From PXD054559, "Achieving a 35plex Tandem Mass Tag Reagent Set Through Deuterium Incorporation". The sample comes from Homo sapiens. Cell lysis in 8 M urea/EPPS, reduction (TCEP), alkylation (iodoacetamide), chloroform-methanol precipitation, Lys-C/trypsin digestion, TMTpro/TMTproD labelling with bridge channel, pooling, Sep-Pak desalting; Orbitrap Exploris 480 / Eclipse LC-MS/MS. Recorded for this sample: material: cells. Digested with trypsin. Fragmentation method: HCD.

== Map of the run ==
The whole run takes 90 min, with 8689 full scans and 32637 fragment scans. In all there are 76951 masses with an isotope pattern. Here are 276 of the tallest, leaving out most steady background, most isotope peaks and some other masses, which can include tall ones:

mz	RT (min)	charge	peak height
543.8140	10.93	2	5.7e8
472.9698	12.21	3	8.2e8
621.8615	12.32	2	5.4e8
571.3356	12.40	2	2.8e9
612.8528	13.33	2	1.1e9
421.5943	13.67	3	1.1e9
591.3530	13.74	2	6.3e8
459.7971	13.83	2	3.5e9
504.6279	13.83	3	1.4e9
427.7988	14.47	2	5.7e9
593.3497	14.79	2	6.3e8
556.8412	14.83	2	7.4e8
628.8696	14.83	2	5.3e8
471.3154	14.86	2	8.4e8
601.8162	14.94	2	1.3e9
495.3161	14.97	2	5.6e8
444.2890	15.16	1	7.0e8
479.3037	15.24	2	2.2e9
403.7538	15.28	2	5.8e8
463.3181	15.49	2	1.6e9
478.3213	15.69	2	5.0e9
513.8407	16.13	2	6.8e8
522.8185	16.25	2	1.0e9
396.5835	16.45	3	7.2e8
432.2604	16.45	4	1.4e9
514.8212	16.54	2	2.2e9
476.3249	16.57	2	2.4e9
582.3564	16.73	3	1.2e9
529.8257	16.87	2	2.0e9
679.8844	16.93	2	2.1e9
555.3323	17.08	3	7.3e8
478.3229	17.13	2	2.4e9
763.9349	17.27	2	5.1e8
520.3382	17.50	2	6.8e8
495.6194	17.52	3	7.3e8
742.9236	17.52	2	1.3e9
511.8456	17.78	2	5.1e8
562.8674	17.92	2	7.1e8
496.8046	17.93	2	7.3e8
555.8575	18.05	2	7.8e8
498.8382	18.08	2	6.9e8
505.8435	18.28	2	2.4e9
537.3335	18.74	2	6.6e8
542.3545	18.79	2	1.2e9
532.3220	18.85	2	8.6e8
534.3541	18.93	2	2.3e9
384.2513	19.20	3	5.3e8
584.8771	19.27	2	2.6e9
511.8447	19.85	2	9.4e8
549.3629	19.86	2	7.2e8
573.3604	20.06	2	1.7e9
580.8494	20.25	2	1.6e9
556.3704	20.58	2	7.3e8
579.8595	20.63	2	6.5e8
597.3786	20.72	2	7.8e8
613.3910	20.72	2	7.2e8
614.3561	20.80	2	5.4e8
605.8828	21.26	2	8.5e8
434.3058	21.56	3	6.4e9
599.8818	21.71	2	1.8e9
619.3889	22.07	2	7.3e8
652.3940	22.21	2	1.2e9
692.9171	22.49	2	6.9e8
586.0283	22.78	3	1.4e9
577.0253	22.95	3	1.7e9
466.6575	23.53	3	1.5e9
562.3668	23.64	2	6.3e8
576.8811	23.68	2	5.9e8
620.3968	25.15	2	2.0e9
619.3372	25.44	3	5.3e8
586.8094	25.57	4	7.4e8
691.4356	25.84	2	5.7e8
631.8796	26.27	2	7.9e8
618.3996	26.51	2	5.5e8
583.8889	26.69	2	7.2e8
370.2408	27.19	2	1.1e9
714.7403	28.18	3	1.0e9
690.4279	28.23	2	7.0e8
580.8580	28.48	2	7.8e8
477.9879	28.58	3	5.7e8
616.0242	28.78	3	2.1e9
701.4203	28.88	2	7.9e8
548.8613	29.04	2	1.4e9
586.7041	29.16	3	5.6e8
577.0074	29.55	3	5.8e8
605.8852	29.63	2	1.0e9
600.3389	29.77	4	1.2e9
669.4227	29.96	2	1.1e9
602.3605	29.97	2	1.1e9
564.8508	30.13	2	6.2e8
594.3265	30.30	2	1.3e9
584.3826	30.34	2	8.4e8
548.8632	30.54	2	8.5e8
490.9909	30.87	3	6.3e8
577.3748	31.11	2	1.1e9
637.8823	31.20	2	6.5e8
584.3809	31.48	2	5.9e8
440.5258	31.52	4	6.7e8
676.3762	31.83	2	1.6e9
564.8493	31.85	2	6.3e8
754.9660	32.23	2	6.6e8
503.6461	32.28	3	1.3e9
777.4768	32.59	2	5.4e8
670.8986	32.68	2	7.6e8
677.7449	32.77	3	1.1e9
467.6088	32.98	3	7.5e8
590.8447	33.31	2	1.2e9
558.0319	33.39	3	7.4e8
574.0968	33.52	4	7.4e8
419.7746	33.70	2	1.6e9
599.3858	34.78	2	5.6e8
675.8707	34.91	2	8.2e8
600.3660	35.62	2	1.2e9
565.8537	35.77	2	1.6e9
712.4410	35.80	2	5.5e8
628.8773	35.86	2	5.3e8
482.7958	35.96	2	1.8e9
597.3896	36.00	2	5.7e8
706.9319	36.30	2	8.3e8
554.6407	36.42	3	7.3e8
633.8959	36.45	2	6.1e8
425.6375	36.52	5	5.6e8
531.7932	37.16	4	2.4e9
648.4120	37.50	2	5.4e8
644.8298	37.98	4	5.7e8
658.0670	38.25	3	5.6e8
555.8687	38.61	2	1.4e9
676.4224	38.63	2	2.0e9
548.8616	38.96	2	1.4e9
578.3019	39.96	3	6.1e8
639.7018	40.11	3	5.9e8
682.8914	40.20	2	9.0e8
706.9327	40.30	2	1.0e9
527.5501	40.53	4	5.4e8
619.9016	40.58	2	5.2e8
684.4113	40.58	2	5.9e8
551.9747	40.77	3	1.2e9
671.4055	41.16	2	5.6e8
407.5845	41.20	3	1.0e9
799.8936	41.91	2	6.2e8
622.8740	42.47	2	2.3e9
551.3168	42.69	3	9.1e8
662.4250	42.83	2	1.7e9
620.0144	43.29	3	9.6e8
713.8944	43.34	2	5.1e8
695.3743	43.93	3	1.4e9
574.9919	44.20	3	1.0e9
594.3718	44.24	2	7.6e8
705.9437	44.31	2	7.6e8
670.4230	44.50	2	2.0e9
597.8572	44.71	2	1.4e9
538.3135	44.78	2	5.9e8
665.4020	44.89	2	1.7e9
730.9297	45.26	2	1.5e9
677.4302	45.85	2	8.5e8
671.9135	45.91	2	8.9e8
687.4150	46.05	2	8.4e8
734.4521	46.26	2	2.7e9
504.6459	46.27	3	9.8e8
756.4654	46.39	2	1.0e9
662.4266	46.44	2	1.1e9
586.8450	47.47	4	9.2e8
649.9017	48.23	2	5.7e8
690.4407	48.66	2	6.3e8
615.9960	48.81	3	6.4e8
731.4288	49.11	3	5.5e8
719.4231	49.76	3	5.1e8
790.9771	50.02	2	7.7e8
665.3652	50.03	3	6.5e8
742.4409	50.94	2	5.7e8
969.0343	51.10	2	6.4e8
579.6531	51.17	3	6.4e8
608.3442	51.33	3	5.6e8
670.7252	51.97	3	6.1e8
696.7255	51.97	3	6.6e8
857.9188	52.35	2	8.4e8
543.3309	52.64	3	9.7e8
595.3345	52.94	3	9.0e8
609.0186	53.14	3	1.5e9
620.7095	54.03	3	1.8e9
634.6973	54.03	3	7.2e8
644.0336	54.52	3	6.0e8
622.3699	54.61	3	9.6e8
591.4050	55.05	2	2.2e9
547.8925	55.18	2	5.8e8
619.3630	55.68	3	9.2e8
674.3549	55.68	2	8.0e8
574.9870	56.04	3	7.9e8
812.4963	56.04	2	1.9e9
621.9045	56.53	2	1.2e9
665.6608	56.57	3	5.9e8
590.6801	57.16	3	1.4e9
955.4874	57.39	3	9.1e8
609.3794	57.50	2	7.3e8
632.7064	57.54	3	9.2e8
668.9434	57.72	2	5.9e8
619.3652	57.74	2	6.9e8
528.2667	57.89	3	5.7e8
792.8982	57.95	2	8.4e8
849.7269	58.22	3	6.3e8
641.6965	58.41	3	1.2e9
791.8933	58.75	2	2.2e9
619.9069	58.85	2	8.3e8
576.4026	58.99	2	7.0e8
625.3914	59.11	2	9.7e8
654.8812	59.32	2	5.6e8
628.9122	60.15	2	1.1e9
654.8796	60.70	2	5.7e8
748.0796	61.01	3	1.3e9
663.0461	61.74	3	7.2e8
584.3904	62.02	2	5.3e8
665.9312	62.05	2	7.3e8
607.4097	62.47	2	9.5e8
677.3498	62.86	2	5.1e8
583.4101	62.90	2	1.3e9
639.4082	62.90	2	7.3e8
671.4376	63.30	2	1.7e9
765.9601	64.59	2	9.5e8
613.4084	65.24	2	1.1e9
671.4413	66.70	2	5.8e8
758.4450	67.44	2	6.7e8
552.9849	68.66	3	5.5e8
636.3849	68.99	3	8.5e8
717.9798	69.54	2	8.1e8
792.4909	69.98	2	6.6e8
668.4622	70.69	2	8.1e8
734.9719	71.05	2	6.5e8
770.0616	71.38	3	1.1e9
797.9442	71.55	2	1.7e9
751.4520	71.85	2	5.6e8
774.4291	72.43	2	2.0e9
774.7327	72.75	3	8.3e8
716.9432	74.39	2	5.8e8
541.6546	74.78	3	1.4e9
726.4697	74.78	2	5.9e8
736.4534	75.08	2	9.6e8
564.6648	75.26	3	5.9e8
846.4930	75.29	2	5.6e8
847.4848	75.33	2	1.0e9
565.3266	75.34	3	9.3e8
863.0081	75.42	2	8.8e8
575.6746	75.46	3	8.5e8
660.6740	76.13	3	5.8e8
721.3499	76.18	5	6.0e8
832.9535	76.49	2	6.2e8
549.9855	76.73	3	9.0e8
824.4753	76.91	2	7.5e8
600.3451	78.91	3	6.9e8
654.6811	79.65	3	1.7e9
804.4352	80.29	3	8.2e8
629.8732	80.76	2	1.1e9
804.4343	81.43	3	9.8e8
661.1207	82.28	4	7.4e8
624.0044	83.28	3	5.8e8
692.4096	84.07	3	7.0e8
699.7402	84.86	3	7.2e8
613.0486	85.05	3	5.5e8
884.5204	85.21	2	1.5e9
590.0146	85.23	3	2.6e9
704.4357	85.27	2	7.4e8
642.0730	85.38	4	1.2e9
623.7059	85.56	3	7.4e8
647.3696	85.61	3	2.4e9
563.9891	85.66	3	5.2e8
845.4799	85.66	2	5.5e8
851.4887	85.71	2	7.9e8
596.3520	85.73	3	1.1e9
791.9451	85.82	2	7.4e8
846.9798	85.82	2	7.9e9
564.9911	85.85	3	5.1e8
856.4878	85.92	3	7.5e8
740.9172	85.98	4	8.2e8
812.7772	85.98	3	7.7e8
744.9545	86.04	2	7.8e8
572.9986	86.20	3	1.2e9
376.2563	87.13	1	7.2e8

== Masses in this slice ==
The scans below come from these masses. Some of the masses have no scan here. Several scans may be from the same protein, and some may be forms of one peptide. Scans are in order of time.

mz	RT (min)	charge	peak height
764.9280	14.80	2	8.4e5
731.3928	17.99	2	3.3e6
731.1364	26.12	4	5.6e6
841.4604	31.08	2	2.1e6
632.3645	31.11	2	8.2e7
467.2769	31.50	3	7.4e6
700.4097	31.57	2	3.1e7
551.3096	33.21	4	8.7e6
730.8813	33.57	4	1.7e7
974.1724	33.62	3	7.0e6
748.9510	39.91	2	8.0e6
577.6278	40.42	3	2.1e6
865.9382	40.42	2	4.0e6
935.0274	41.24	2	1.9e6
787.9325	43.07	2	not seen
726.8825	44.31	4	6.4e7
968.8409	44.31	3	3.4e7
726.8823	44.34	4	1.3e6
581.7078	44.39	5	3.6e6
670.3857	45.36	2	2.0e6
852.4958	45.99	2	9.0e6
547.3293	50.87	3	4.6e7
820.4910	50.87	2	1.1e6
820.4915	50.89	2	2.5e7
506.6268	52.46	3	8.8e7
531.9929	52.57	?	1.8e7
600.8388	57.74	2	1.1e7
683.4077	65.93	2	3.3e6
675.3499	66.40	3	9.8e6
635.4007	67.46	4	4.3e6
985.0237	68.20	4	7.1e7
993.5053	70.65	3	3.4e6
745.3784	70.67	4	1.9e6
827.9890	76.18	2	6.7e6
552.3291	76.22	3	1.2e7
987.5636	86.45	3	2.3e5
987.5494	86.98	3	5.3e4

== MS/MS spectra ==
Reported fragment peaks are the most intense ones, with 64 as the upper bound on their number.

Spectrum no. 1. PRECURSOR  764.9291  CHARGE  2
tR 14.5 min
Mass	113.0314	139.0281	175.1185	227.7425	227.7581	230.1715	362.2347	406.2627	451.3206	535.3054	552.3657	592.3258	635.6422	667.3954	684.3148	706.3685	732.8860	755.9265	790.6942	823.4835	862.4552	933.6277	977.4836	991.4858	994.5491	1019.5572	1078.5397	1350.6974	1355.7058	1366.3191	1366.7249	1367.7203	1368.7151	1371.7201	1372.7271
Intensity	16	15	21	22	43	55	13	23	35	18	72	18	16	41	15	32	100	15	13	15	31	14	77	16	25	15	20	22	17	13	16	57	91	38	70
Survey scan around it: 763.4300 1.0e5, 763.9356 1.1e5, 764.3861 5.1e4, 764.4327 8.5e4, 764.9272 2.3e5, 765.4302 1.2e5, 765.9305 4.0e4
Annotated peaks: y1 (451.32), y2 (552.37), y3 (667.40), y5 (823.48), y7 (994.55), b1 (406.26), b2 (535.31), b3 (592.33), b4 (706.37), b6 (862.46), b7 (977.48), b8 (1078.54), precursor-H2O++ (755.93)
Proposed peptide: [TMTpro]-TEGNGVDTK[TMTpro]
Posterior probability: 99%
From: Ribosomal protein S6 kinase delta-1 (RPS6KC1, Q96S38)

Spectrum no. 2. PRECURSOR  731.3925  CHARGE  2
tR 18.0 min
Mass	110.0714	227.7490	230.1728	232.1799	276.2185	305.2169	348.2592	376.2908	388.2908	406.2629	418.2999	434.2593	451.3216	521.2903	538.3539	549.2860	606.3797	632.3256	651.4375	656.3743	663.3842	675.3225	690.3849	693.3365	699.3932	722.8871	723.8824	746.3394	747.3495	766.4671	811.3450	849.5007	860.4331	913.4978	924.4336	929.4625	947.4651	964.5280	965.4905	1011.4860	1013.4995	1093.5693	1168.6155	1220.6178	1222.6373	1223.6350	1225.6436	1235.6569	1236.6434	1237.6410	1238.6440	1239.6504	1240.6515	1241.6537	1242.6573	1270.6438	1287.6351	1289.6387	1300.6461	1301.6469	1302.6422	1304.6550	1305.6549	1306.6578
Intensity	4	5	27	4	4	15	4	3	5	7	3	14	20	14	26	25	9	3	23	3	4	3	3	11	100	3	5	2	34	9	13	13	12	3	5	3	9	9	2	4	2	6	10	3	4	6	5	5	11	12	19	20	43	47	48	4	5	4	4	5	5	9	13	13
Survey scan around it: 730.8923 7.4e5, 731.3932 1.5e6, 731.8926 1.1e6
Annotated peaks: y1 (451.32), y2 (538.35), y3 (651.44), y4 (766.47), y5 (913.50), b1 (434.26), b2 (549.29), b4 (811.35), b5 (924.43), y5-CH4SO (849.50), y6-CH4SO (964.53), b3-CH4SO (632.33), b4-CH4SO (747.35), b5-CH4SO (860.43), b6-CH4SO (947.47), a1 (406.26), a2 (521.29), precursor-CH4SO++ (699.39), precursor-NH3++ (722.89), tag ion (305.22)
Proposed peptide: [TMTpro]-EDM[Oxidation]DISK[TMTpro]
Posterior probability: 99%
From: Nuclear autoantigenic sperm protein (NASP, P49321)

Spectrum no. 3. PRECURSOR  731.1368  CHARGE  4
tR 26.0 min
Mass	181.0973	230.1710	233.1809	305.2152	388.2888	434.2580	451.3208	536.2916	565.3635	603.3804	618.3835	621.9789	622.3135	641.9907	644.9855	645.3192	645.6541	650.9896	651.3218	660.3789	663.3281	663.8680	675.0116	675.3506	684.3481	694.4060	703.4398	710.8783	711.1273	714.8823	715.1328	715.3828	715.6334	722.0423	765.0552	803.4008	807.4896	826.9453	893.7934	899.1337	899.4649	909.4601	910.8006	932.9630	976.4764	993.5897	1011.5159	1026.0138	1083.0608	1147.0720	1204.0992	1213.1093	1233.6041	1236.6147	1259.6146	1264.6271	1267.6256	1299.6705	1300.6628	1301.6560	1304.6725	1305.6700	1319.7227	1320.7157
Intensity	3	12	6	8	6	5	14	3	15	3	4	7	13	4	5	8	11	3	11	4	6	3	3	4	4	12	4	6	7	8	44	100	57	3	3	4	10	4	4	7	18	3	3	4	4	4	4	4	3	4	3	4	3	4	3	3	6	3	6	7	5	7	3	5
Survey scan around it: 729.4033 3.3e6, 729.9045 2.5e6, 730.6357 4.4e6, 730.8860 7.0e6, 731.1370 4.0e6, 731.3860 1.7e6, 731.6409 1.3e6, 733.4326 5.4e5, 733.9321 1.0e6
Annotated peaks: y1 (451.32), y2 (565.36), y3 (694.41), y4 (807.49), y6 (993.59), y9 (1319.72), b1 (434.26), b3 (663.33), b3-H2O (645.32), precursor-CH4SO++++ (714.88), tag ion (305.22), precursor-CH4SO++++ M+1 (715.13), precursor-CH4SO++++ M+2 (715.38), precursor-CH4SO++++ M+3 (715.63), y9 M+1 (1320.72)
Proposed peptide: [TMTpro]-ENDK[TMTpro]TEEM[Oxidation]PNDSVLENK[TMTpro] at M+1
Posterior probability: 85%
From: Nuclear autoantigenic sperm protein (NASP, P49321)

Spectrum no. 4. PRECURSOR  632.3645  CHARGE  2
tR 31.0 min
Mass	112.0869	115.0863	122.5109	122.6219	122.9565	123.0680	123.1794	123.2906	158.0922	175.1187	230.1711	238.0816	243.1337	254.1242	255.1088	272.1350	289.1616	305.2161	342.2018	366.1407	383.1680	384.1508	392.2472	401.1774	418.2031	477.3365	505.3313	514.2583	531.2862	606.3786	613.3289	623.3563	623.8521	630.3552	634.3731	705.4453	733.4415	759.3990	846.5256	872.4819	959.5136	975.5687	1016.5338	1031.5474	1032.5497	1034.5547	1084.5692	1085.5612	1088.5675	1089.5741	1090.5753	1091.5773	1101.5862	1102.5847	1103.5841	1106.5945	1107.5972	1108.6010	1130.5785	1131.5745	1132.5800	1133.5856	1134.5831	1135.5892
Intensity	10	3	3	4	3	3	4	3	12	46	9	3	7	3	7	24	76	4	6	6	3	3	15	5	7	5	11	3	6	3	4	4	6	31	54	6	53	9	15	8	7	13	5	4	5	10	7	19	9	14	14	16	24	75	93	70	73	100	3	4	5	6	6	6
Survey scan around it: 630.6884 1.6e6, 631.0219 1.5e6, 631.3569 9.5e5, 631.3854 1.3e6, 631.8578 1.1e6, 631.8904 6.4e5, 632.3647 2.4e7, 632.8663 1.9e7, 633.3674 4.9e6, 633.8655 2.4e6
Annotated peaks: y1 (175.12), y2 (289.16), y3 (418.20), y4 (531.29), y5 (630.36), y6 (759.40), y7 (872.48), b1 (392.25), b2 (505.33), b3 (634.37), b4 (733.44), b5 (846.53), b6 (975.57), y1-NH3 (158.09), y2-NH3 (272.14), y3-NH3 (401.18), y4-NH3 (514.26), y5-NH3 (613.33), a2 (477.34), a3 (606.38), a4 (705.45), precursor-H2O++ (623.36), precursor-NH3++ (623.85), int IEV (342.20), imm(R-NH3) (112.09), tag ion (305.22)
Proposed peptide: [TMTpro]-SIEVIENR
Posterior probability: 99%
From: Nuclear autoantigenic sperm protein (NASP, P49321)

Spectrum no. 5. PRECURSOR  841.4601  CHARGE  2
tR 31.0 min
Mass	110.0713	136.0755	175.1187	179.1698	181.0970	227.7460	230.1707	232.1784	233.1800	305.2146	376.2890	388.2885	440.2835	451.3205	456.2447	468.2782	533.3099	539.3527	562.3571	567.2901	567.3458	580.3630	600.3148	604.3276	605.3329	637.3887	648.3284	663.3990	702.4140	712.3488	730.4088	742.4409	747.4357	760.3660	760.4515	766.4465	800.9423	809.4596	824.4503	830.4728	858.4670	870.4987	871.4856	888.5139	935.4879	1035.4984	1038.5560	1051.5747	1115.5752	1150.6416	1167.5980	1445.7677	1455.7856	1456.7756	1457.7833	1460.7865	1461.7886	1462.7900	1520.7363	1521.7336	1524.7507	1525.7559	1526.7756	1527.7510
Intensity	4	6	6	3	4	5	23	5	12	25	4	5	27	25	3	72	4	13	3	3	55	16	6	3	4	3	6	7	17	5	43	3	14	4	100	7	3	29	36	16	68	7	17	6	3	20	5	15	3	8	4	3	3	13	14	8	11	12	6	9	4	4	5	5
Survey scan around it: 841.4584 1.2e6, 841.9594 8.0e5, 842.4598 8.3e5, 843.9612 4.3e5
Annotated peaks: y1 (451.32), y2 (580.36), y4 (824.45), y6 (1115.58), b1 (468.28), b2 (567.35), b3 (730.41), b4 (858.47), y2-H2O (562.36), y3-CH4SO (663.40), y4-CH4SO (760.45), y5-CH4SO (888.51), y5-NH3 (935.49), y6-CH4SO (1051.57), y7-CH4SO (1150.64), b6-CH4SO (1038.56), b7-CH4SO (1167.60), a1 (440.28), a2 (539.35), a3 (702.41), a4 (830.47), precursor-CH4SO++ (809.46), imm(Y) (136.08), tag ion (305.21)
Proposed peptide: [TMTpro]-YVYQPM[Oxidation]EK[TMTpro]
Posterior probability: 99%
From: Coatomer subunit delta (ARCN1, P48444)

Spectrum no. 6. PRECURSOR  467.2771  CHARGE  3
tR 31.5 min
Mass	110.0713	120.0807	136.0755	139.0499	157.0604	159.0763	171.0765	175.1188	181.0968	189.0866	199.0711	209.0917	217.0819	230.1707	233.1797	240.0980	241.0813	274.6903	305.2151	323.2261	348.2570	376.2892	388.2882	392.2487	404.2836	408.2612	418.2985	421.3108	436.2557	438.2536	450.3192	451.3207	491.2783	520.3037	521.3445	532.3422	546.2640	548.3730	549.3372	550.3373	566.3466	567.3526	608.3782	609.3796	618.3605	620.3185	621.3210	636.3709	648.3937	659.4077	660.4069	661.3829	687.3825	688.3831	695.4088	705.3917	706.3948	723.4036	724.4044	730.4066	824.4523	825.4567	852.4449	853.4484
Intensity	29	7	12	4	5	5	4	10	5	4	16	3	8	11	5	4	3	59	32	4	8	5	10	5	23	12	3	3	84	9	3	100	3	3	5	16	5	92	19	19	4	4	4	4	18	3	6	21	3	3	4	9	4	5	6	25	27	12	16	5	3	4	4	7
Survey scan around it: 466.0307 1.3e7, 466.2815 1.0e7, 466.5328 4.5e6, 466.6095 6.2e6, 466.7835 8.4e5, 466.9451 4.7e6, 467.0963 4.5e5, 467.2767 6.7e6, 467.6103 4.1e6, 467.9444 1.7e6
Annotated peaks: y1 (451.32), y2 (548.37), y2++ (274.69), b1 (436.26), b2 (549.34), b3 (636.37), b4 (723.40), b5 (852.44), y3-H2O (659.41), b3-H2O (618.36), b4-H2O (705.39), a1 (408.26), a2 (521.34), a3 (608.38), a4 (695.41), a5 (824.45), int SE-CO (189.09), int SE-H2O (199.07), int SE (217.08), tag ion (305.22)
Proposed peptide: [TMTpro]-MLSSEPK[TMTpro]
Posterior probability: 98%
From: tRNA (adenine(58)-N(1))-methyltransferase non-catalytic subunit TRM6 (TRMT6, Q9UJA5)

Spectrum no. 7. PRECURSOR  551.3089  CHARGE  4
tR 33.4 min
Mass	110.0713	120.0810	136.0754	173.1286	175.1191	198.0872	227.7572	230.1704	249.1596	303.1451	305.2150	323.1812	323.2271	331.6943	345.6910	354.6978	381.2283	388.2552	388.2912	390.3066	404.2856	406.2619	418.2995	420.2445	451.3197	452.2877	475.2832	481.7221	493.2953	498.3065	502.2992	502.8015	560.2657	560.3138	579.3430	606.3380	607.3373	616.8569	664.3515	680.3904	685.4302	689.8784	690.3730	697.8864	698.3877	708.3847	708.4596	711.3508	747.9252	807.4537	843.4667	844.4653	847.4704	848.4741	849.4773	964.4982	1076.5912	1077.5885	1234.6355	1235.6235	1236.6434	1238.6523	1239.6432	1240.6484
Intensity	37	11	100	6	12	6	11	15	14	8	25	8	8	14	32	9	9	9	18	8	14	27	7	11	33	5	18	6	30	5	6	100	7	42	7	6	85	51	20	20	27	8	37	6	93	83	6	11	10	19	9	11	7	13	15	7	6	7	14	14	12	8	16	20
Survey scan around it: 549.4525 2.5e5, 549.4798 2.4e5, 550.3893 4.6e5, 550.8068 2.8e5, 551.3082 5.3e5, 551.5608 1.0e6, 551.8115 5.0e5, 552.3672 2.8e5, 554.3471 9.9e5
Annotated peaks: y1 (451.32), y3 (685.43), y5++ (502.80), y6++ (560.31), y7++ (616.86), y8++ (698.39), y9++ (747.93), b1 (406.26), b2 (493.30), b3 (607.34), b4 (708.38), b5 (807.45), y8-NH3++ (689.88), b2-H2O (475.28), b4-H2O (690.37), a3 (579.34), a4 (680.39), imm(H) (110.07), imm(Y) (136.08), tag ion (305.22)
Proposed peptide: [TMTpro]-TSNTVYLDYRPHK[TMTpro]
Posterior probability: 99%
From: Glycoprotein endo-alpha-1,2-mannosidase (MANEA, Q5SRI9)

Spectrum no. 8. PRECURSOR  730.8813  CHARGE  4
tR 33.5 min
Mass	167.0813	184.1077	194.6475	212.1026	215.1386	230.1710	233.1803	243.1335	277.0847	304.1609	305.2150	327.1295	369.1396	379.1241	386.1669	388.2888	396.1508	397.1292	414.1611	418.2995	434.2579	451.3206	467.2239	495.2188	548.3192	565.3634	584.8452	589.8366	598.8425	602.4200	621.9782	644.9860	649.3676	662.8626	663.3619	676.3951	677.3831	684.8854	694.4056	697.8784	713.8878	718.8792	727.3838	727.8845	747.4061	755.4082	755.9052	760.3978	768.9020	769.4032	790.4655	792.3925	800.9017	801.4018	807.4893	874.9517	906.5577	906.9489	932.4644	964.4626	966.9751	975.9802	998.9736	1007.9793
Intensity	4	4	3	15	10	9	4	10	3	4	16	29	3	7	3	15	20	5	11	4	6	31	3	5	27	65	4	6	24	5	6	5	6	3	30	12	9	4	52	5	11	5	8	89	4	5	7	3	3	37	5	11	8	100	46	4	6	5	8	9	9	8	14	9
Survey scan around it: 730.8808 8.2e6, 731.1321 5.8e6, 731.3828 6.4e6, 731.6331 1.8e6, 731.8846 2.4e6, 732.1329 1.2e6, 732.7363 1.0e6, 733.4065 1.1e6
Annotated peaks: y1 (451.32), y2 (565.36), y3 (694.41), y4 (807.49), y5 (906.56), b1 (434.26), b4++ (548.32), b5++ (598.84), b6++ (663.36), b7++ (727.88), b8++ (801.40), b10++ (906.95), b11++ (964.46), b12++ (1007.98), y3-H2O (676.40), y3-NH3 (677.38), y4-NH3 (790.47), b5-H2O++ (589.84), b7-H2O++ (718.88), b8-H2O++ (792.39), b12-H2O++ (998.97), int PN-CO (184.11), int PN (212.10), int LE-CO (215.14), int LE (243.13), int EM[Oxidation] (277.08), int PND (327.13), int PNDS (414.16), tag ion (305.22)
Proposed peptide: [TMTpro]-ENDK[TMTpro]TEEM[Oxidation]PNDSVLENK[TMTpro]
Posterior probability: 99%
From: Nuclear autoantigenic sperm protein (NASP, P49321)

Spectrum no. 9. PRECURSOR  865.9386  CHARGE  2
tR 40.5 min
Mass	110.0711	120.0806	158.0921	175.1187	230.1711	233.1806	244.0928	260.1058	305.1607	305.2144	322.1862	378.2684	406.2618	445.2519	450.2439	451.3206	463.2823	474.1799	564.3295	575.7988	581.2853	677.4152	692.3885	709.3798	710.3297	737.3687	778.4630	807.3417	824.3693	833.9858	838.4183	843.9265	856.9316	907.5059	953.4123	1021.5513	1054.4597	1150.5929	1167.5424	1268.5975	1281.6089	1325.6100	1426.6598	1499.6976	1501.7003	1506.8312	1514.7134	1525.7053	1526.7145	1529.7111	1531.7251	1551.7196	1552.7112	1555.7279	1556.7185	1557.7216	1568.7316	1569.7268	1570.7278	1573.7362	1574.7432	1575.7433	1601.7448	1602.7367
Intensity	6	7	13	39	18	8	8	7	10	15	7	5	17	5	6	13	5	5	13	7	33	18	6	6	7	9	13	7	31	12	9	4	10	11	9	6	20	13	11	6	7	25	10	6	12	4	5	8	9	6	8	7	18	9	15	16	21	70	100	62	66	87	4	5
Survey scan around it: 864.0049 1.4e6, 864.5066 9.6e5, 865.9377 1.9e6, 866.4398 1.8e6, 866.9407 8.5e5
Annotated peaks: y1 (175.12), y2 (322.19), y3 (450.24), y4 (581.29), y5 (710.33), y6 (824.37), y7 (953.41), y8 (1054.46), y9 (1167.54), y10 (1268.60), y11 (1325.61), b1 (406.26), b2 (463.28), b3 (564.33), b4 (677.42), b5 (778.46), b6 (907.51), b7 (1021.55), b8 (1150.59), y1-NH3 (158.09), y2-NH3 (305.16), y6-NH3 (807.34), a1 (378.27), precursor-H2O++ (856.93), int TENE (474.18), imm(F) (120.08), tag ion (305.21)
Proposed peptide: [TMTpro]-TGTLTENEMQFR
Posterior probability: 99%
From: Phospholipid-transporting ATPase IF (ATP11B, Q9Y2G3)

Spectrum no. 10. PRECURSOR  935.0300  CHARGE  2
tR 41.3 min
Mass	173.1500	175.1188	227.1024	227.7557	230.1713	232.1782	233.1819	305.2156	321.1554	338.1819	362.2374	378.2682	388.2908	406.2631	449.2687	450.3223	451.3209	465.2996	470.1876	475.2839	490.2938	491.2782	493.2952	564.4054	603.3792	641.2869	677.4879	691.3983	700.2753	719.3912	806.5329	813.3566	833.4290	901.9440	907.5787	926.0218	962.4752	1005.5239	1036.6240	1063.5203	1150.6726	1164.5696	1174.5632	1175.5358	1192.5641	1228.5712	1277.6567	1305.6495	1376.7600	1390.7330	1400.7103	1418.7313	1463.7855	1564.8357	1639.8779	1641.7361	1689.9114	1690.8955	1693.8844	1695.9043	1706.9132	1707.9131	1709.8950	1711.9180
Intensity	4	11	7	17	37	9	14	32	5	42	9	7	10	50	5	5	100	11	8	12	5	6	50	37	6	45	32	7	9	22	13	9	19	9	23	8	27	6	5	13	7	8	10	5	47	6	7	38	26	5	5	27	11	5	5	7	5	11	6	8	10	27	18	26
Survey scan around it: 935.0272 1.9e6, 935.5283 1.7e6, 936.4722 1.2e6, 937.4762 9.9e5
Annotated peaks: y1 (451.32), y2 (564.41), y3 (677.49), y4 (806.53), y5 (907.58), y6 (1036.62), y7 (1150.67), y9 (1376.76), y10 (1463.79), b1 (406.26), b2 (493.30), b4 (719.39), b5 (833.43), b6 (962.48), b7 (1063.52), b8 (1192.56), b9 (1305.65), b10 (1418.73), b2-H2O (475.28), b8-H2O (1174.56), b8-NH3 (1175.54), b10-H2O (1400.71), a1 (378.27), a2 (465.30), a4 (691.40), a8 (1164.57), a9 (1277.66), a10 (1390.73), precursor-H2O++ (926.02), int PE (227.10), int PENE (470.19), int PENETE (700.28), tag ion (305.22)
Proposed peptide: [TMTpro]-TSPENETELIK[TMTpro]
Posterior probability: 99%
From: Phospholipid-transporting ATPase IF (ATP11B, Q9Y2G3)

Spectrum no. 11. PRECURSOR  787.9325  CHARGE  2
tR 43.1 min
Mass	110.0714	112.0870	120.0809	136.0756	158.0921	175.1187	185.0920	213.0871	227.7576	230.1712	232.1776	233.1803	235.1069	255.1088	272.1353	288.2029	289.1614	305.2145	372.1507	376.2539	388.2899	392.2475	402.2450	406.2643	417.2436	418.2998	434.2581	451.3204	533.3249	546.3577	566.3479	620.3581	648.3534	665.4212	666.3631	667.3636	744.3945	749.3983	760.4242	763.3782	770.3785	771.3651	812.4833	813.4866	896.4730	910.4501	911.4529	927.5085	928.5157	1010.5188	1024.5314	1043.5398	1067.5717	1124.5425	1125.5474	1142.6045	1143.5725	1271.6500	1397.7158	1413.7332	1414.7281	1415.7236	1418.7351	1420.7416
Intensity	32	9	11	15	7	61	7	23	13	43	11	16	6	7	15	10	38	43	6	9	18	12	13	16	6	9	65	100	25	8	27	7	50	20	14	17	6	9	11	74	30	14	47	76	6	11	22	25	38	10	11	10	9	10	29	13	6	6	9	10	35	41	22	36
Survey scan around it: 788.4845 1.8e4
Annotated peaks: y1 (451.32), y2 (566.35), y3 (665.42), y4 (812.48), y5 (927.51), b1 (434.26), b2 (533.32), b3 (648.35), b4 (763.38), b5 (910.45), b7 (1124.54), y6-H2O (1024.53), a1 (406.26), a3 (620.36), imm(F) (120.08), tag ion (305.21)
Proposed peptide: [TMTpro]-EVDN[Deamidated]FVDK[TMTpro]
Posterior probability: 99%
From: Coatomer subunit delta (ARCN1, P48444)

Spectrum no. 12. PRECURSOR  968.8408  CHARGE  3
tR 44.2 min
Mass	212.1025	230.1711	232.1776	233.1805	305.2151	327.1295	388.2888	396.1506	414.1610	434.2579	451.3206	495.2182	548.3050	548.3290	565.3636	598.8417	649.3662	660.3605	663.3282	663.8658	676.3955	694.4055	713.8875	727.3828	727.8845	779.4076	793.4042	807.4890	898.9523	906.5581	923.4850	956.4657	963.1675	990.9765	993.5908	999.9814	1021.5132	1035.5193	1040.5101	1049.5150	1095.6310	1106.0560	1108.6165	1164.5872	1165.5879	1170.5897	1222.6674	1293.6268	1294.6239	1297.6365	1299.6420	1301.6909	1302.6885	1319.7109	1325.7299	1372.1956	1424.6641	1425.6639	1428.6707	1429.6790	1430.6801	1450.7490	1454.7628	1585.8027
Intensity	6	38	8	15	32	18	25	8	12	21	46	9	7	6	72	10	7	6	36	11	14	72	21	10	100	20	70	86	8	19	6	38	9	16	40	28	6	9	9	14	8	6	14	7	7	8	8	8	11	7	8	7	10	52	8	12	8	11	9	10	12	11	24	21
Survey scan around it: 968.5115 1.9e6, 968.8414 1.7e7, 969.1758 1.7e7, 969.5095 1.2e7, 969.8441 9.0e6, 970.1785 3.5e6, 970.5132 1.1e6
Against scan 8, the neutral mass is about 16.00 Da lighter. The peaks in common include that scan's b1, b5++, b7++, y1, y2, y3, y4 and y5. Shifted by that mass, divided by the ion's charge: scan 8's b8++ to 793.40, b10++ to 898.95, b11++ to 956.47, b12++ to 999.98.
Annotated peaks: y1 (451.32), y2 (565.36), y3 (694.41), y4 (807.49), y5 (906.56), y6 (993.59), y7 (1108.62), y8 (1222.67), y9 (1319.71), y9++ (660.36), y10 (1450.75), b1 (434.26), b2 (548.31), b3 (663.33), b4 (1095.63), b5++ (598.84), b6 (1325.73), b7 (1454.76), b7++ (727.88), b8 (1585.80), b8++ (793.40), b10++ (898.95), b11++ (956.47), b12++ (999.98), b13++ (1049.52), b14++ (1106.06), b15++ (1170.59), y3-H2O (676.40), y9-H2O (1301.69), y9-NH3 (1302.69), b12-H2O++ (990.98), b13-H2O++ (1040.51), precursor-NH3+++ (963.17), int PN (212.10), int PND (327.13), int PNDS (414.16), tag ion (305.22)
Proposed peptide: [TMTpro]-ENDK[TMTpro]TEEMPNDSVLENK[TMTpro]
Posterior probability: 99%
From: Nuclear autoantigenic sperm protein (NASP, P49321)

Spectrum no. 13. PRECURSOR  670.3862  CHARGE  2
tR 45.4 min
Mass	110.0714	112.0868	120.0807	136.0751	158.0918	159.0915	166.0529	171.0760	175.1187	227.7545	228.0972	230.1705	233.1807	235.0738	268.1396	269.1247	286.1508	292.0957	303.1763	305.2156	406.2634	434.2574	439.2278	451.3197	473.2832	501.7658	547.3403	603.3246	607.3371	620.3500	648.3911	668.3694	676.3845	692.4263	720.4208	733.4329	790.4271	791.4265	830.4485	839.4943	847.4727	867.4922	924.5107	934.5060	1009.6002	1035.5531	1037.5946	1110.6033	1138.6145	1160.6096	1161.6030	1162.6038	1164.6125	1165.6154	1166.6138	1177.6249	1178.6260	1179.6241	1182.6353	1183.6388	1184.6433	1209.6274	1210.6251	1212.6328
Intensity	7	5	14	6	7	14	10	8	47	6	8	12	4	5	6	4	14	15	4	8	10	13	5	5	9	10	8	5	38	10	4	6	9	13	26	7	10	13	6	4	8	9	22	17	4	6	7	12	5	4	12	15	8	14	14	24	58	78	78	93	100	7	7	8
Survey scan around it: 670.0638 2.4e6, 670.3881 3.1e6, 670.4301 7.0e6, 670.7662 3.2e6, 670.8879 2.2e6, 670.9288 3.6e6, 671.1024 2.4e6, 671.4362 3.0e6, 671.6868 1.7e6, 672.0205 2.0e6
Annotated peaks: y1 (175.12), y2 (303.18), y4 (473.28), y5 (620.35), y6 (733.43), y7 (847.47), y8 (934.51), b1 (406.26), b3 (607.34), b4 (720.42), b5 (867.49), b6 (924.51), b7 (1037.59), y1-NH3 (158.09), y2-NH3 (286.15), y5-NH3 (603.32), y7-NH3 (830.45), a4 (692.43), a5 (839.49), a7 (1009.60), imm(R-NH3) (112.09), imm(F) (120.08), tag ion (305.22)
Proposed peptide: [TMTpro]-TSNIFGLQR
Posterior probability: 99%
From: Histone lysine demethylase PHF8 (PHF8, Q9UPP1)

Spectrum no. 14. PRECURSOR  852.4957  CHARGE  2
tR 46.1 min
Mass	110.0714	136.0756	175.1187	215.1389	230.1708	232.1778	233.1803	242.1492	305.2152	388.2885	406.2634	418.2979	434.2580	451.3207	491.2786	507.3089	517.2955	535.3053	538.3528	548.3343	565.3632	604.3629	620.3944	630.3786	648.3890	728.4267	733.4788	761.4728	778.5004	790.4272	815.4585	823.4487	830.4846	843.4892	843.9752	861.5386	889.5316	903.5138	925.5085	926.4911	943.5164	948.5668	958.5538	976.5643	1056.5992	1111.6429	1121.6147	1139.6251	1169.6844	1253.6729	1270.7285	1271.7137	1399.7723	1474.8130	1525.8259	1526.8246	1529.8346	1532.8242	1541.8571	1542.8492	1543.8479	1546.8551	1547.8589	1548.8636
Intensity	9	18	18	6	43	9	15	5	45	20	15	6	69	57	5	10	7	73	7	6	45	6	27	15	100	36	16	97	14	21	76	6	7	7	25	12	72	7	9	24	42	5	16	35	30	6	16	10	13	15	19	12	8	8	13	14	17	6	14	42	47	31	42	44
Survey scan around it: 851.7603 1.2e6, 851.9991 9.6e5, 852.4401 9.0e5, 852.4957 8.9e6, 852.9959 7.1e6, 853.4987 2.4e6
Annotated peaks: y1 (451.32), y2 (565.36), y3 (728.43), y4 (815.46), y5 (943.52), y6 (1056.60), y7 (1169.68), y8 (1270.73), b1 (434.26), b2 (535.31), b3 (648.39), b4 (761.47), b5 (889.53), b6 (976.56), b7 (1139.63), b8 (1253.67), y2-NH3 (548.33), y5-H2O (925.51), y5-NH3 (926.49), b2-H2O (517.30), b3-H2O (630.38), b6-H2O (958.55), b7-H2O (1121.61), a1 (406.26), a2 (507.31), a3 (620.39), a4 (733.48), a5 (861.54), a6 (948.57), precursor-H2O++ (843.49), precursor-NH3++ (843.98), int TL (215.14), int LQ (242.15), imm(Y) (136.08), tag ion (305.22)
Proposed peptide: [TMTpro]-ETLLQSYNK[TMTpro]
Posterior probability: 99%
From: Mediator of RNA polymerase II transcription subunit 22 (MED22, Q15528)

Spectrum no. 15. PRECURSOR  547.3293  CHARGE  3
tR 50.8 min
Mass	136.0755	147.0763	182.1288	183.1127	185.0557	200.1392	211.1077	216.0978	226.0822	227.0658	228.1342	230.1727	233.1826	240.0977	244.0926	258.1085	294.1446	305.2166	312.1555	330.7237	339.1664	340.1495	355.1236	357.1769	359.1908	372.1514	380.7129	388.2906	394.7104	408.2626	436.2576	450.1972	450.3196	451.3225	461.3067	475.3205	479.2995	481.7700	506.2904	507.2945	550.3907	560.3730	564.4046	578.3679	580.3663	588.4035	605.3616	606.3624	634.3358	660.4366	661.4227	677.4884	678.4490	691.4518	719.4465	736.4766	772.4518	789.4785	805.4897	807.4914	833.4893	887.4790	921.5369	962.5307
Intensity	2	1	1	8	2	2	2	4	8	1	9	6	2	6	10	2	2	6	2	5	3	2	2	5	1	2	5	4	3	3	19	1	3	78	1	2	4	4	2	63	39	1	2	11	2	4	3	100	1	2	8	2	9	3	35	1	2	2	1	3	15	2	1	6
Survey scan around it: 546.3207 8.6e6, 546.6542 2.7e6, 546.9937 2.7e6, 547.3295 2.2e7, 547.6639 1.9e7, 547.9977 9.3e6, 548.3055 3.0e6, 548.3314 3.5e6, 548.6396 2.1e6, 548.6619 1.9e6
Annotated peaks: y1 (451.32), y2 (550.39), y3 (678.45), y4 (807.49), y5 (921.54), b1 (436.26), b2 (507.29), b3 (606.36), b4 (719.45), b5 (833.49), b6 (962.53), y3-H2O (660.44), y3-NH3 (661.42), y4-H2O (789.48), a1 (408.26), a2 (479.30), a3 (578.37), a4 (691.45), a5 (805.49), int LN-CO (200.14), int NE-CO (216.10), int NE-H2O (226.08), int LN (228.13), int EQ-H2O (240.10), int NE (244.09), int EQ (258.11), int LNE-H2O (339.17), int LNE (357.18), int NEQ (372.15), tag ion (305.22)
Proposed peptide: [TMTpro]-MAVLNEQVK[TMTpro]
Posterior probability: 99%
From: Nuclear autoantigenic sperm protein (NASP, P49321)

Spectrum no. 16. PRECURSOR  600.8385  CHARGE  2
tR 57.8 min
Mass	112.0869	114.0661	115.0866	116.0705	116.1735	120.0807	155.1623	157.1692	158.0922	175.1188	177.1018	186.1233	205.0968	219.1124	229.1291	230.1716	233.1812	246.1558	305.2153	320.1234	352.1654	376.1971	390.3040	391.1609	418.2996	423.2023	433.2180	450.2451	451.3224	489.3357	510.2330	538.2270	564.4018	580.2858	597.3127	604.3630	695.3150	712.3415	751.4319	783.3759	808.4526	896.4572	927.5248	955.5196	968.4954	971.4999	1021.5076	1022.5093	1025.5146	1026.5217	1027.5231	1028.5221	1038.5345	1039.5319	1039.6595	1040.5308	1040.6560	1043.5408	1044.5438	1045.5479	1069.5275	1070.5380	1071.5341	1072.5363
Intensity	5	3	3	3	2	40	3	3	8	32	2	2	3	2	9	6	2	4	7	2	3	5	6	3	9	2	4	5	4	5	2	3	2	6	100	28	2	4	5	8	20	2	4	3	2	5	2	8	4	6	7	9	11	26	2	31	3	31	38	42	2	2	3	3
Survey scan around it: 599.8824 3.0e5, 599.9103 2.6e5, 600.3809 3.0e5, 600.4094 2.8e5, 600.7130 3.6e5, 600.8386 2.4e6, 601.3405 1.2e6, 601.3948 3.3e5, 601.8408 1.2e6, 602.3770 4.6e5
Annotated peaks: y1 (175.12), y2 (246.16), y4 (450.25), y5 (597.31), y6 (712.34), y7 (783.38), b1 (418.30), b2 (489.34), b3 (604.36), b4 (751.43), b5 (808.45), b6 (955.52), y1-NH3 (158.09), y2-NH3 (229.13), y3-NH3 (376.20), y4-NH3 (433.22), y5-NH3 (580.29), y6-NH3 (695.32), a1 (390.30), a6 (927.52), int FG-CO (177.10), int FG (205.10), int FA (219.11), int DFG (320.12), int FGF (352.17), int ADFG (391.16), int FGFA (423.20), imm(R-NH3) (112.09), imm(F) (120.08), tag ion (305.22)
Proposed peptide: [TMTpro]-IADFGFAR
Posterior probability: 99%
From: Serine/threonine-protein kinase ULK1 (ULK1, O75385) (or a close relative)

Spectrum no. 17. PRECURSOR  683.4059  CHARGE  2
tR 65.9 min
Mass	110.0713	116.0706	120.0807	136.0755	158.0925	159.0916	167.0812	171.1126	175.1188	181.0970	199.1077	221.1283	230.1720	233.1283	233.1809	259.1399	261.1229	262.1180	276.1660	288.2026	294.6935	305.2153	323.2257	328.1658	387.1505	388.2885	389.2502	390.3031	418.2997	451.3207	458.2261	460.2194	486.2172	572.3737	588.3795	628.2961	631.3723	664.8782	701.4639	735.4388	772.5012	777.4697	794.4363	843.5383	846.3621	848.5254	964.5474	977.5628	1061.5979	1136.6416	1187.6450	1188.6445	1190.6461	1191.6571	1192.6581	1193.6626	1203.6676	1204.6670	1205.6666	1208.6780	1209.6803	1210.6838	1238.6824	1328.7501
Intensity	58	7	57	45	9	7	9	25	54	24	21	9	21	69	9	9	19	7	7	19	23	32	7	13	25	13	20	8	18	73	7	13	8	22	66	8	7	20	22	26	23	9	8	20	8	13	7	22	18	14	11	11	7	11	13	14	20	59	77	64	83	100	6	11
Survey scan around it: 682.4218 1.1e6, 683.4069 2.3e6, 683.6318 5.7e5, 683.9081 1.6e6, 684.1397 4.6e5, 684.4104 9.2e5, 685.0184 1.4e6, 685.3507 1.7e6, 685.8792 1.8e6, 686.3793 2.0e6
Annotated peaks: y1 (175.12), y2 (276.17), y3 (389.25), y5 (631.37), y6 (794.44), y8 (964.55), b3 (572.37), b4 (735.44), b5 (848.53), b6 (977.56), y1-NH3 (158.09), y2-NH3 (259.14), imm(Y) (136.08), tag ion (305.22)
Proposed peptide: [TMTpro]-PGLYLELTR
Posterior probability: 99%
From: Glycoprotein endo-alpha-1,2-mannosidase (MANEA, Q5SRI9)

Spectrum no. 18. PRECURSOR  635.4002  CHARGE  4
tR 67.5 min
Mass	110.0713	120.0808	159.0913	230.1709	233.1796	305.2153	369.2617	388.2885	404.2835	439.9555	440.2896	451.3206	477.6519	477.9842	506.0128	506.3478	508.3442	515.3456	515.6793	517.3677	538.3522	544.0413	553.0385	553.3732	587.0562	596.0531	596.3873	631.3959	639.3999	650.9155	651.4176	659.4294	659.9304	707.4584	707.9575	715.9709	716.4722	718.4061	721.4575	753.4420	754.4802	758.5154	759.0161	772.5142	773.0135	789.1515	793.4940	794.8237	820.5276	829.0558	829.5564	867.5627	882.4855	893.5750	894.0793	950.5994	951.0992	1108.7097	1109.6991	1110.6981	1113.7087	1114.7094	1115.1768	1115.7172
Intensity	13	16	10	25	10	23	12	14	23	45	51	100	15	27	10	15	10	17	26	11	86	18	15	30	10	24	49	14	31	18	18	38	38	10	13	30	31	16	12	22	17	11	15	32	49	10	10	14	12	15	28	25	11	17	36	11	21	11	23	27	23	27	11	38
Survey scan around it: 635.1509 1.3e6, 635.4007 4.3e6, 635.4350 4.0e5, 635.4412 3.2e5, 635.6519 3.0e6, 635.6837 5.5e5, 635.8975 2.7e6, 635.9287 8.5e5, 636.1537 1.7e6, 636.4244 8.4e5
Annotated peaks: y1 (451.32), y2 (538.35), y3 (639.40), y4 (753.44), y5 (882.49), b1++ (369.26), b6++ (659.43), b6+++ (439.96), b7++ (715.97), b7+++ (477.65), b8++ (772.51), b8+++ (515.35), b9++ (829.06), b9+++ (553.04), b10++ (893.58), b10+++ (596.05), b11++ (950.60), b6-NH3++ (650.92), b7-NH3++ (707.46), tag ion (305.22), b6+++ M+1 (440.29), b8+++ M+1 (515.68), b10+++ M+1 (596.39), b6-NH3++ M+1 (651.42), b6++ M+1 (659.93), b7-NH3++ M+1 (707.96), b7++ M+1 (716.47), b8++ M+1 (773.01), b9++ M+1 (829.56), b10++ M+1 (894.08), b11++ M+1 (951.10)
Proposed peptide: [TMTpro]-K[TMTpro]PLRVDLILENTSK[TMTpro]
Posterior probability: 99%
From: Ribosome biogenesis protein NOP53 (NOP53, Q9NZM5)

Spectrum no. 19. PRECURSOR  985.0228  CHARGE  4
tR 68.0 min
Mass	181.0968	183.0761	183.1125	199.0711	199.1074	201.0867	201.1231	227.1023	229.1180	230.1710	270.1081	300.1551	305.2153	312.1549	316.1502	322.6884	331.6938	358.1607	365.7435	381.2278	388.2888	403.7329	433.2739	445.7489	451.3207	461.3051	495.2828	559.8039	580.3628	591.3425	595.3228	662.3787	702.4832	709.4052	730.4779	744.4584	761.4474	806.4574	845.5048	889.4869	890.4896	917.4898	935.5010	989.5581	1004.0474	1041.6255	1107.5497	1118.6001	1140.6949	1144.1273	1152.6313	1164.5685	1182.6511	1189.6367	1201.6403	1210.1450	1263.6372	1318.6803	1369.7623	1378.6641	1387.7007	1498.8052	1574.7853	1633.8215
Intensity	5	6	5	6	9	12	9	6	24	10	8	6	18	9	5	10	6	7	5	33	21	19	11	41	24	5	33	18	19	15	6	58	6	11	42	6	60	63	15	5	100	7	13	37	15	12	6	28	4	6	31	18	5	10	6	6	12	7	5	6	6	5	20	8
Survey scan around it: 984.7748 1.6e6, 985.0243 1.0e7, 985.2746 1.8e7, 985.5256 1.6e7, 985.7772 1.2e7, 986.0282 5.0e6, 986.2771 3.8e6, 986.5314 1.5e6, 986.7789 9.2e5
Annotated peaks: y1 (451.32), y2 (580.36), y3 (709.41), y4 (806.46), y4++ (403.73), y5 (935.50), y7 (1107.55), y8 (1164.57), y9 (1263.64), y10 (1378.66), y12 (1574.79), y13++ (1004.05), y16++ (1152.63), y17++ (1210.15), b1 (433.27), b3 (591.34), b4 (662.38), b5 (761.45), b6 (890.49), b7 (989.56), b8 (1118.60), b9 (1189.64), b10 (1318.68), b13 (1633.82), y5-H2O (917.49), y16-NH3++ (1144.13), y17-NH3++ (1201.64), b11-H2O (1387.70), int PT-H2O (181.10), int EA-H2O (183.08), int SL-H2O (183.11), int PT (199.11), int EA (201.09), int SL (201.12), int EP (227.10), int VE (229.12), int AVE (300.16), int PVD (312.15), int SLD (316.15), int EVE (358.16), int PTVK[TMTpro] (730.48), int K[TMTpro]PVD (744.46), tag ion (305.22)
Proposed peptide: [TMTpro]-QGTAVEVEAESLDPTVK[TMTpro]PVDVGGDEPEEK[TMTpro]
Posterior probability: 99%
From: Nuclear autoantigenic sperm protein (NASP, P49321)

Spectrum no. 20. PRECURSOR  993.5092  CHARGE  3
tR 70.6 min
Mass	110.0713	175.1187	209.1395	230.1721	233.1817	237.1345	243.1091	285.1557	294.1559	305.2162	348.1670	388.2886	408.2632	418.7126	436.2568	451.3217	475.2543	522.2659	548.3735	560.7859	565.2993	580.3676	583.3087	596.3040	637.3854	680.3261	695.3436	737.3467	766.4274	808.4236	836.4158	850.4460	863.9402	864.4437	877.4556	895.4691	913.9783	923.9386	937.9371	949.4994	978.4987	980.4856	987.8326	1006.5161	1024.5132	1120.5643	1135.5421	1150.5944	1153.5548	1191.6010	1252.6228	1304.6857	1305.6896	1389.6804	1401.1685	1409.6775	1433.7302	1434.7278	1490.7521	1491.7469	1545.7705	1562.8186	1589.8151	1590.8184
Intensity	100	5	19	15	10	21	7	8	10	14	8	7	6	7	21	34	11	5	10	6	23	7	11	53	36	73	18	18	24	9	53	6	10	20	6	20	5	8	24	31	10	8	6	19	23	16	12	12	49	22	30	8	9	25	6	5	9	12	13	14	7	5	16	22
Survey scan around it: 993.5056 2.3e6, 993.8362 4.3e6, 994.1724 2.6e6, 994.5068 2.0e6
Annotated peaks: y1 (451.32), y2 (580.37), y3 (637.39), y4 (766.43), y5 (895.47), y6 (1024.51), y7 (1153.55), y8 (1252.62), y9 (1389.68), y9++ (695.34), y11 (1545.77), b1 (436.26), b2 (565.30), b3 (680.33), b4 (737.35), b5 (836.42), b6 (949.50), b7 (1006.52), b8 (1120.56), b9 (1191.60), b10 (1304.69), b11 (1433.73), b12 (1490.75), b13 (1589.82), b14++ (863.94), y5-H2O (877.46), y7-H2O (1135.54), a1 (408.26), a5 (808.42), precursor-NH3+++ (987.83), int VH-CO (209.14), int VH (237.13), int GNA (243.11), int LGN (285.16), int GVH (294.16), imm(H) (110.07), tag ion (305.22), b14++ M+1 (864.44), b10 M+1 (1305.69), b11 M+1 (1434.73), b12 M+1 (1491.75), b13 M+1 (1590.82)
Proposed peptide: [TMTpro]-MEN[Deamidated]GVLGNALEGVHVEEEEGEK[TMTpro]
Posterior probability: 90%
From: Nuclear autoantigenic sperm protein (NASP, P49321)

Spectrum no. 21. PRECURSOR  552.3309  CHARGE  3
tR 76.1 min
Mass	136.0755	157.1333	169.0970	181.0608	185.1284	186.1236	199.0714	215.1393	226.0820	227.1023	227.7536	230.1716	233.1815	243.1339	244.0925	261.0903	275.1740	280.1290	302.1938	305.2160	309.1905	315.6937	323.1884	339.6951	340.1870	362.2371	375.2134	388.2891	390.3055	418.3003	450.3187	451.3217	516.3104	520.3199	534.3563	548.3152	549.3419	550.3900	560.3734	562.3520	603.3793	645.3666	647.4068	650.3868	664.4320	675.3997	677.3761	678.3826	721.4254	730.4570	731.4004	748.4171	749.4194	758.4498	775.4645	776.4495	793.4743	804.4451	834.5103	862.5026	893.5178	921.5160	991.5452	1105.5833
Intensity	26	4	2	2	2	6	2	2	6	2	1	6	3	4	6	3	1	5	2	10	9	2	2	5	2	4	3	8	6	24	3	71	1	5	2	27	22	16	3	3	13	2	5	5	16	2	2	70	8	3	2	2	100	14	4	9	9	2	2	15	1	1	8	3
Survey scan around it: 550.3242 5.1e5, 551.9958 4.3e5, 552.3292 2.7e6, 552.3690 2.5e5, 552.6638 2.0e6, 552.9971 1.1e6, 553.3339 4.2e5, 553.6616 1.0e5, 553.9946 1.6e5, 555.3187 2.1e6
Annotated peaks: y1 (451.32), y2 (550.39), y3 (664.43), y4 (793.47), b1 (418.30), b2 (549.34), b3 (678.38), b4 (749.42), b5 (862.50), b6 (991.55), b7 (1105.58), y3-NH3 (647.41), y4-H2O (775.46), y4-NH3 (776.45), a1 (390.31), a3 (650.39), a4 (721.43), a5 (834.51), int AI-CO (157.13), int AI (185.13), int IE-CO (215.14), int EN-H2O (226.08), int IE (243.13), int EN (244.09), int ME (261.09), tag ion (305.22)
Proposed peptide: [TMTpro]-IMEAIENVK[TMTpro]
Posterior probability: 99%
From: Pseudouridylate synthase PUS7L (PUS7L, Q9H0K6)

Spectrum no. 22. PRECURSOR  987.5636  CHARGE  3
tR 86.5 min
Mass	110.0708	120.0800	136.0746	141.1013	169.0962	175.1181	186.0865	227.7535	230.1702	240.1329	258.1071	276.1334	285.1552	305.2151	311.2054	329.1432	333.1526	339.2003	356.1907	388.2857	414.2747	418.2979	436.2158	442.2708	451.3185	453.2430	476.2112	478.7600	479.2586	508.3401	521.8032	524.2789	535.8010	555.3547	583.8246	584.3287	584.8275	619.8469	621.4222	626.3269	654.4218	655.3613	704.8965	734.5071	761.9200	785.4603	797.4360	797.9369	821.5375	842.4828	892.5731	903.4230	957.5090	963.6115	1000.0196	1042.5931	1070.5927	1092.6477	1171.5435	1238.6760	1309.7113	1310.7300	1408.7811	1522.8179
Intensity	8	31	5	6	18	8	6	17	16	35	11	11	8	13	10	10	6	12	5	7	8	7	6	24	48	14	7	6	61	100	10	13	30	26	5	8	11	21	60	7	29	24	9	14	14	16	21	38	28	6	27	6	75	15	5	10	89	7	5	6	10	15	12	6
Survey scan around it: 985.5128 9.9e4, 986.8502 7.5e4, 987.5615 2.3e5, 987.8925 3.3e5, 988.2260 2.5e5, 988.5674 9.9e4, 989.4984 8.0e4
Annotated peaks: y1 (451.32), y2 (508.34), y3 (621.42), y4 (734.51), y5 (821.54), y6 (892.57), y7 (963.61), y8 (1092.65), b1 (442.27), b2 (555.35), b3 (654.42), b4 (785.46), b5 (842.48), b6 (957.51), b6++ (479.26), b7 (1070.59), b7++ (535.80), b8++ (584.33), b9 (1238.68), b9++ (619.85), b10 (1309.71), b10++ (655.36), b11 (1408.78), b11++ (704.90), b12 (1522.82), b12++ (761.92), b13++ (797.44), a1 (414.27), a7 (1042.59), int PA-CO (141.10), int PA (169.10), int NA (186.09), int PAA (240.13), int QE (258.11), int FQ (276.13), int AVN (285.16), int QEA (329.14), int NAF (333.15), int PAAV (339.20), int AAVN (356.19), int PAAVN (453.24), int AFQE (476.21), int PAAVNA (524.28), imm(H) (110.07), imm(F) (120.08), tag ion (305.22), b8++ M+1 (584.83), b13++ M+1 (797.94)
Proposed peptide: [TMTpro]-HLVMGDIPAAVNAFQEAASLLGK[TMTpro]
Posterior probability: 90%
From: Nuclear autoantigenic sperm protein (NASP, P49321)

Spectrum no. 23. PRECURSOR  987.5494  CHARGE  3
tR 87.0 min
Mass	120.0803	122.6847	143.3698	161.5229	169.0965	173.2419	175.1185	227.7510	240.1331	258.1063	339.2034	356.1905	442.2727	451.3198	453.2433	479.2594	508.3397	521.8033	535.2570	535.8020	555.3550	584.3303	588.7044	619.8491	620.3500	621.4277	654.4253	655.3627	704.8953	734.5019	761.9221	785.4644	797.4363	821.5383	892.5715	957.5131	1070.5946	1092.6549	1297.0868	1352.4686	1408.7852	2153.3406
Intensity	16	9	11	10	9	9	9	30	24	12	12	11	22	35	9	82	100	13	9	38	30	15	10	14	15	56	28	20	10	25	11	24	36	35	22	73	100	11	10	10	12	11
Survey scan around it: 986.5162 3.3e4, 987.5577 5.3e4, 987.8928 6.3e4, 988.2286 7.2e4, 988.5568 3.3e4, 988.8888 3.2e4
Same precursor as scan 22. Recurring here: scan 22's b13++, y1, y2, y3, y4, y5, y6 and y8.
Annotated peaks: y1 (451.32), y2 (508.34), y3 (621.43), y4 (734.50), y5 (821.54), y6 (892.57), y8 (1092.65), b1 (442.27), b2 (555.36), b3 (654.43), b4 (785.46), b6 (957.51), b6++ (479.26), b7 (1070.59), b7++ (535.80), b8++ (584.33), b9++ (619.85), b10++ (655.36), b11 (1408.79), b11++ (704.90), b12++ (761.92), b13++ (797.44), int PA (169.10), int PAA (240.13), int QE (258.11), int PAAV (339.20), int AAVN (356.19), int PAAVN (453.24), imm(F) (120.08), b9++ M+1 (620.35)
Proposed peptide: [TMTpro]-HLVMGDIPAAVNAFQEAASLLGK[TMTpro]
Posterior probability: 90%
From: Nuclear autoantigenic sperm protein (NASP, P49321)

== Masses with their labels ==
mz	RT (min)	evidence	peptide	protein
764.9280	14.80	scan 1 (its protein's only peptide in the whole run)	[TMTpro]-TEGNGVDTK[TMTpro]	RPS6KC1 (rests on one peptide)
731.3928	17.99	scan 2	[TMTpro]-EDM[Oxidation]DISK[TMTpro]	NASP
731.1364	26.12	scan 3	[TMTpro]-ENDK[TMTpro]TEEM[Oxidation]PNDSVLENK[TMTpro] at M+1	NASP
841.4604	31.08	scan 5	[TMTpro]-YVYQPM[Oxidation]EK[TMTpro]	ARCN1
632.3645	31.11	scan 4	[TMTpro]-SIEVIENR	NASP
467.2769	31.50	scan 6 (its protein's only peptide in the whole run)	[TMTpro]-MLSSEPK[TMTpro]	TRMT6 (rests on one peptide)
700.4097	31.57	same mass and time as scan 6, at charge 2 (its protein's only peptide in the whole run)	[TMTpro]-MLSSEPK[TMTpro]	TRMT6 (rests on one peptide)
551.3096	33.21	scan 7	[TMTpro]-TSNTVYLDYRPHK[TMTpro]	MANEA
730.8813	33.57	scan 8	[TMTpro]-ENDK[TMTpro]TEEM[Oxidation]PNDSVLENK[TMTpro]	NASP
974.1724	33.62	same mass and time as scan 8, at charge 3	[TMTpro]-ENDK[TMTpro]TEEM[Oxidation]PNDSVLENK[TMTpro]	NASP
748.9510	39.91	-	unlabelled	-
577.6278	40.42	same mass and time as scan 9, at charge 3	[TMTpro]-TGTLTENEMQFR	ATP11B
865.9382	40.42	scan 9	[TMTpro]-TGTLTENEMQFR	ATP11B
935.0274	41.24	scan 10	[TMTpro]-TSPENETELIK[TMTpro]	ATP11B
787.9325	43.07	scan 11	[TMTpro]-EVDN[Deamidated]FVDK[TMTpro]	ARCN1
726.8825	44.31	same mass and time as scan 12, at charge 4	[TMTpro]-ENDK[TMTpro]TEEMPNDSVLENK[TMTpro]	NASP
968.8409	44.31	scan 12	[TMTpro]-ENDK[TMTpro]TEEMPNDSVLENK[TMTpro]	NASP
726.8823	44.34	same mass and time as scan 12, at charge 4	[TMTpro]-ENDK[TMTpro]TEEMPNDSVLENK[TMTpro]	NASP
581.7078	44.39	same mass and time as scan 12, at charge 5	[TMTpro]-ENDK[TMTpro]TEEMPNDSVLENK[TMTpro]	NASP
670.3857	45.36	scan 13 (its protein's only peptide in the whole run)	[TMTpro]-TSNIFGLQR	PHF8 (rests on one peptide)
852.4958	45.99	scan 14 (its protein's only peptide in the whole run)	[TMTpro]-ETLLQSYNK[TMTpro]	MED22 (rests on one peptide)
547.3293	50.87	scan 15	[TMTpro]-MAVLNEQVK[TMTpro]	NASP
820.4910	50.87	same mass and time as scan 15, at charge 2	[TMTpro]-MAVLNEQVK[TMTpro]	NASP
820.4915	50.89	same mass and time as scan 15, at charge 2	[TMTpro]-MAVLNEQVK[TMTpro]	NASP
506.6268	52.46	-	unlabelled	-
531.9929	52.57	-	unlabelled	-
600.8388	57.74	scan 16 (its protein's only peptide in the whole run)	[TMTpro]-IADFGFAR	ULK1 (or a close relative) (rests on one peptide)
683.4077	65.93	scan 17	[TMTpro]-PGLYLELTR	MANEA
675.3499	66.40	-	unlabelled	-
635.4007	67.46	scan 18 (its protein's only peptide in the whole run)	[TMTpro]-K[TMTpro]PLRVDLILENTSK[TMTpro]	NOP53 (rests on one peptide)
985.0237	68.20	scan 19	[TMTpro]-QGTAVEVEAESLDPTVK[TMTpro]PVDVGGDEPEEK[TMTpro]	NASP
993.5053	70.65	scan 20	[TMTpro]-MEN[Deamidated]GVLGNALEGVHVEEEEGEK[TMTpro]	NASP
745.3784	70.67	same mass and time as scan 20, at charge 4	[TMTpro]-MEN[Deamidated]GVLGNALEGVHVEEEEGEK[TMTpro]	NASP
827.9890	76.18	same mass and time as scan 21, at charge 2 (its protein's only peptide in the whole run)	[TMTpro]-IMEAIENVK[TMTpro]	PUS7L (rests on one peptide)
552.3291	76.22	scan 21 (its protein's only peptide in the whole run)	[TMTpro]-IMEAIENVK[TMTpro]	PUS7L (rests on one peptide)
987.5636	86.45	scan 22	[TMTpro]-HLVMGDIPAAVNAFQEAASLLGK[TMTpro]	NASP
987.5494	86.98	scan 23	[TMTpro]-HLVMGDIPAAVNAFQEAASLLGK[TMTpro]	NASP

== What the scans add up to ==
- Scans 2, 3, 4, 8, 12, 15, 19, 20, 22 and 23: 7 peptides of Nuclear autoantigenic sperm protein (NASP, P49321). These scans cover residues 53-75, 101-122, 184-190, 289-317, 486-502 and 610-626 of its 788 residues.
- Scans 5 and 11: 2 peptides of Coatomer subunit delta (ARCN1, P48444). These scans cover residues 56-63 and 234-241 of its 511 residues.
- Scans 7 and 17: 2 peptides of Glycoprotein endo-alpha-1,2-mannosidase (MANEA, Q5SRI9). These scans cover residues 419-440 of its 462 residues.
- Scans 9 and 10: 2 peptides of Phospholipid-transporting ATPase IF (ATP11B, Q9Y2G3). These scans cover residues 409-420 and 473-483 of its 1177 residues.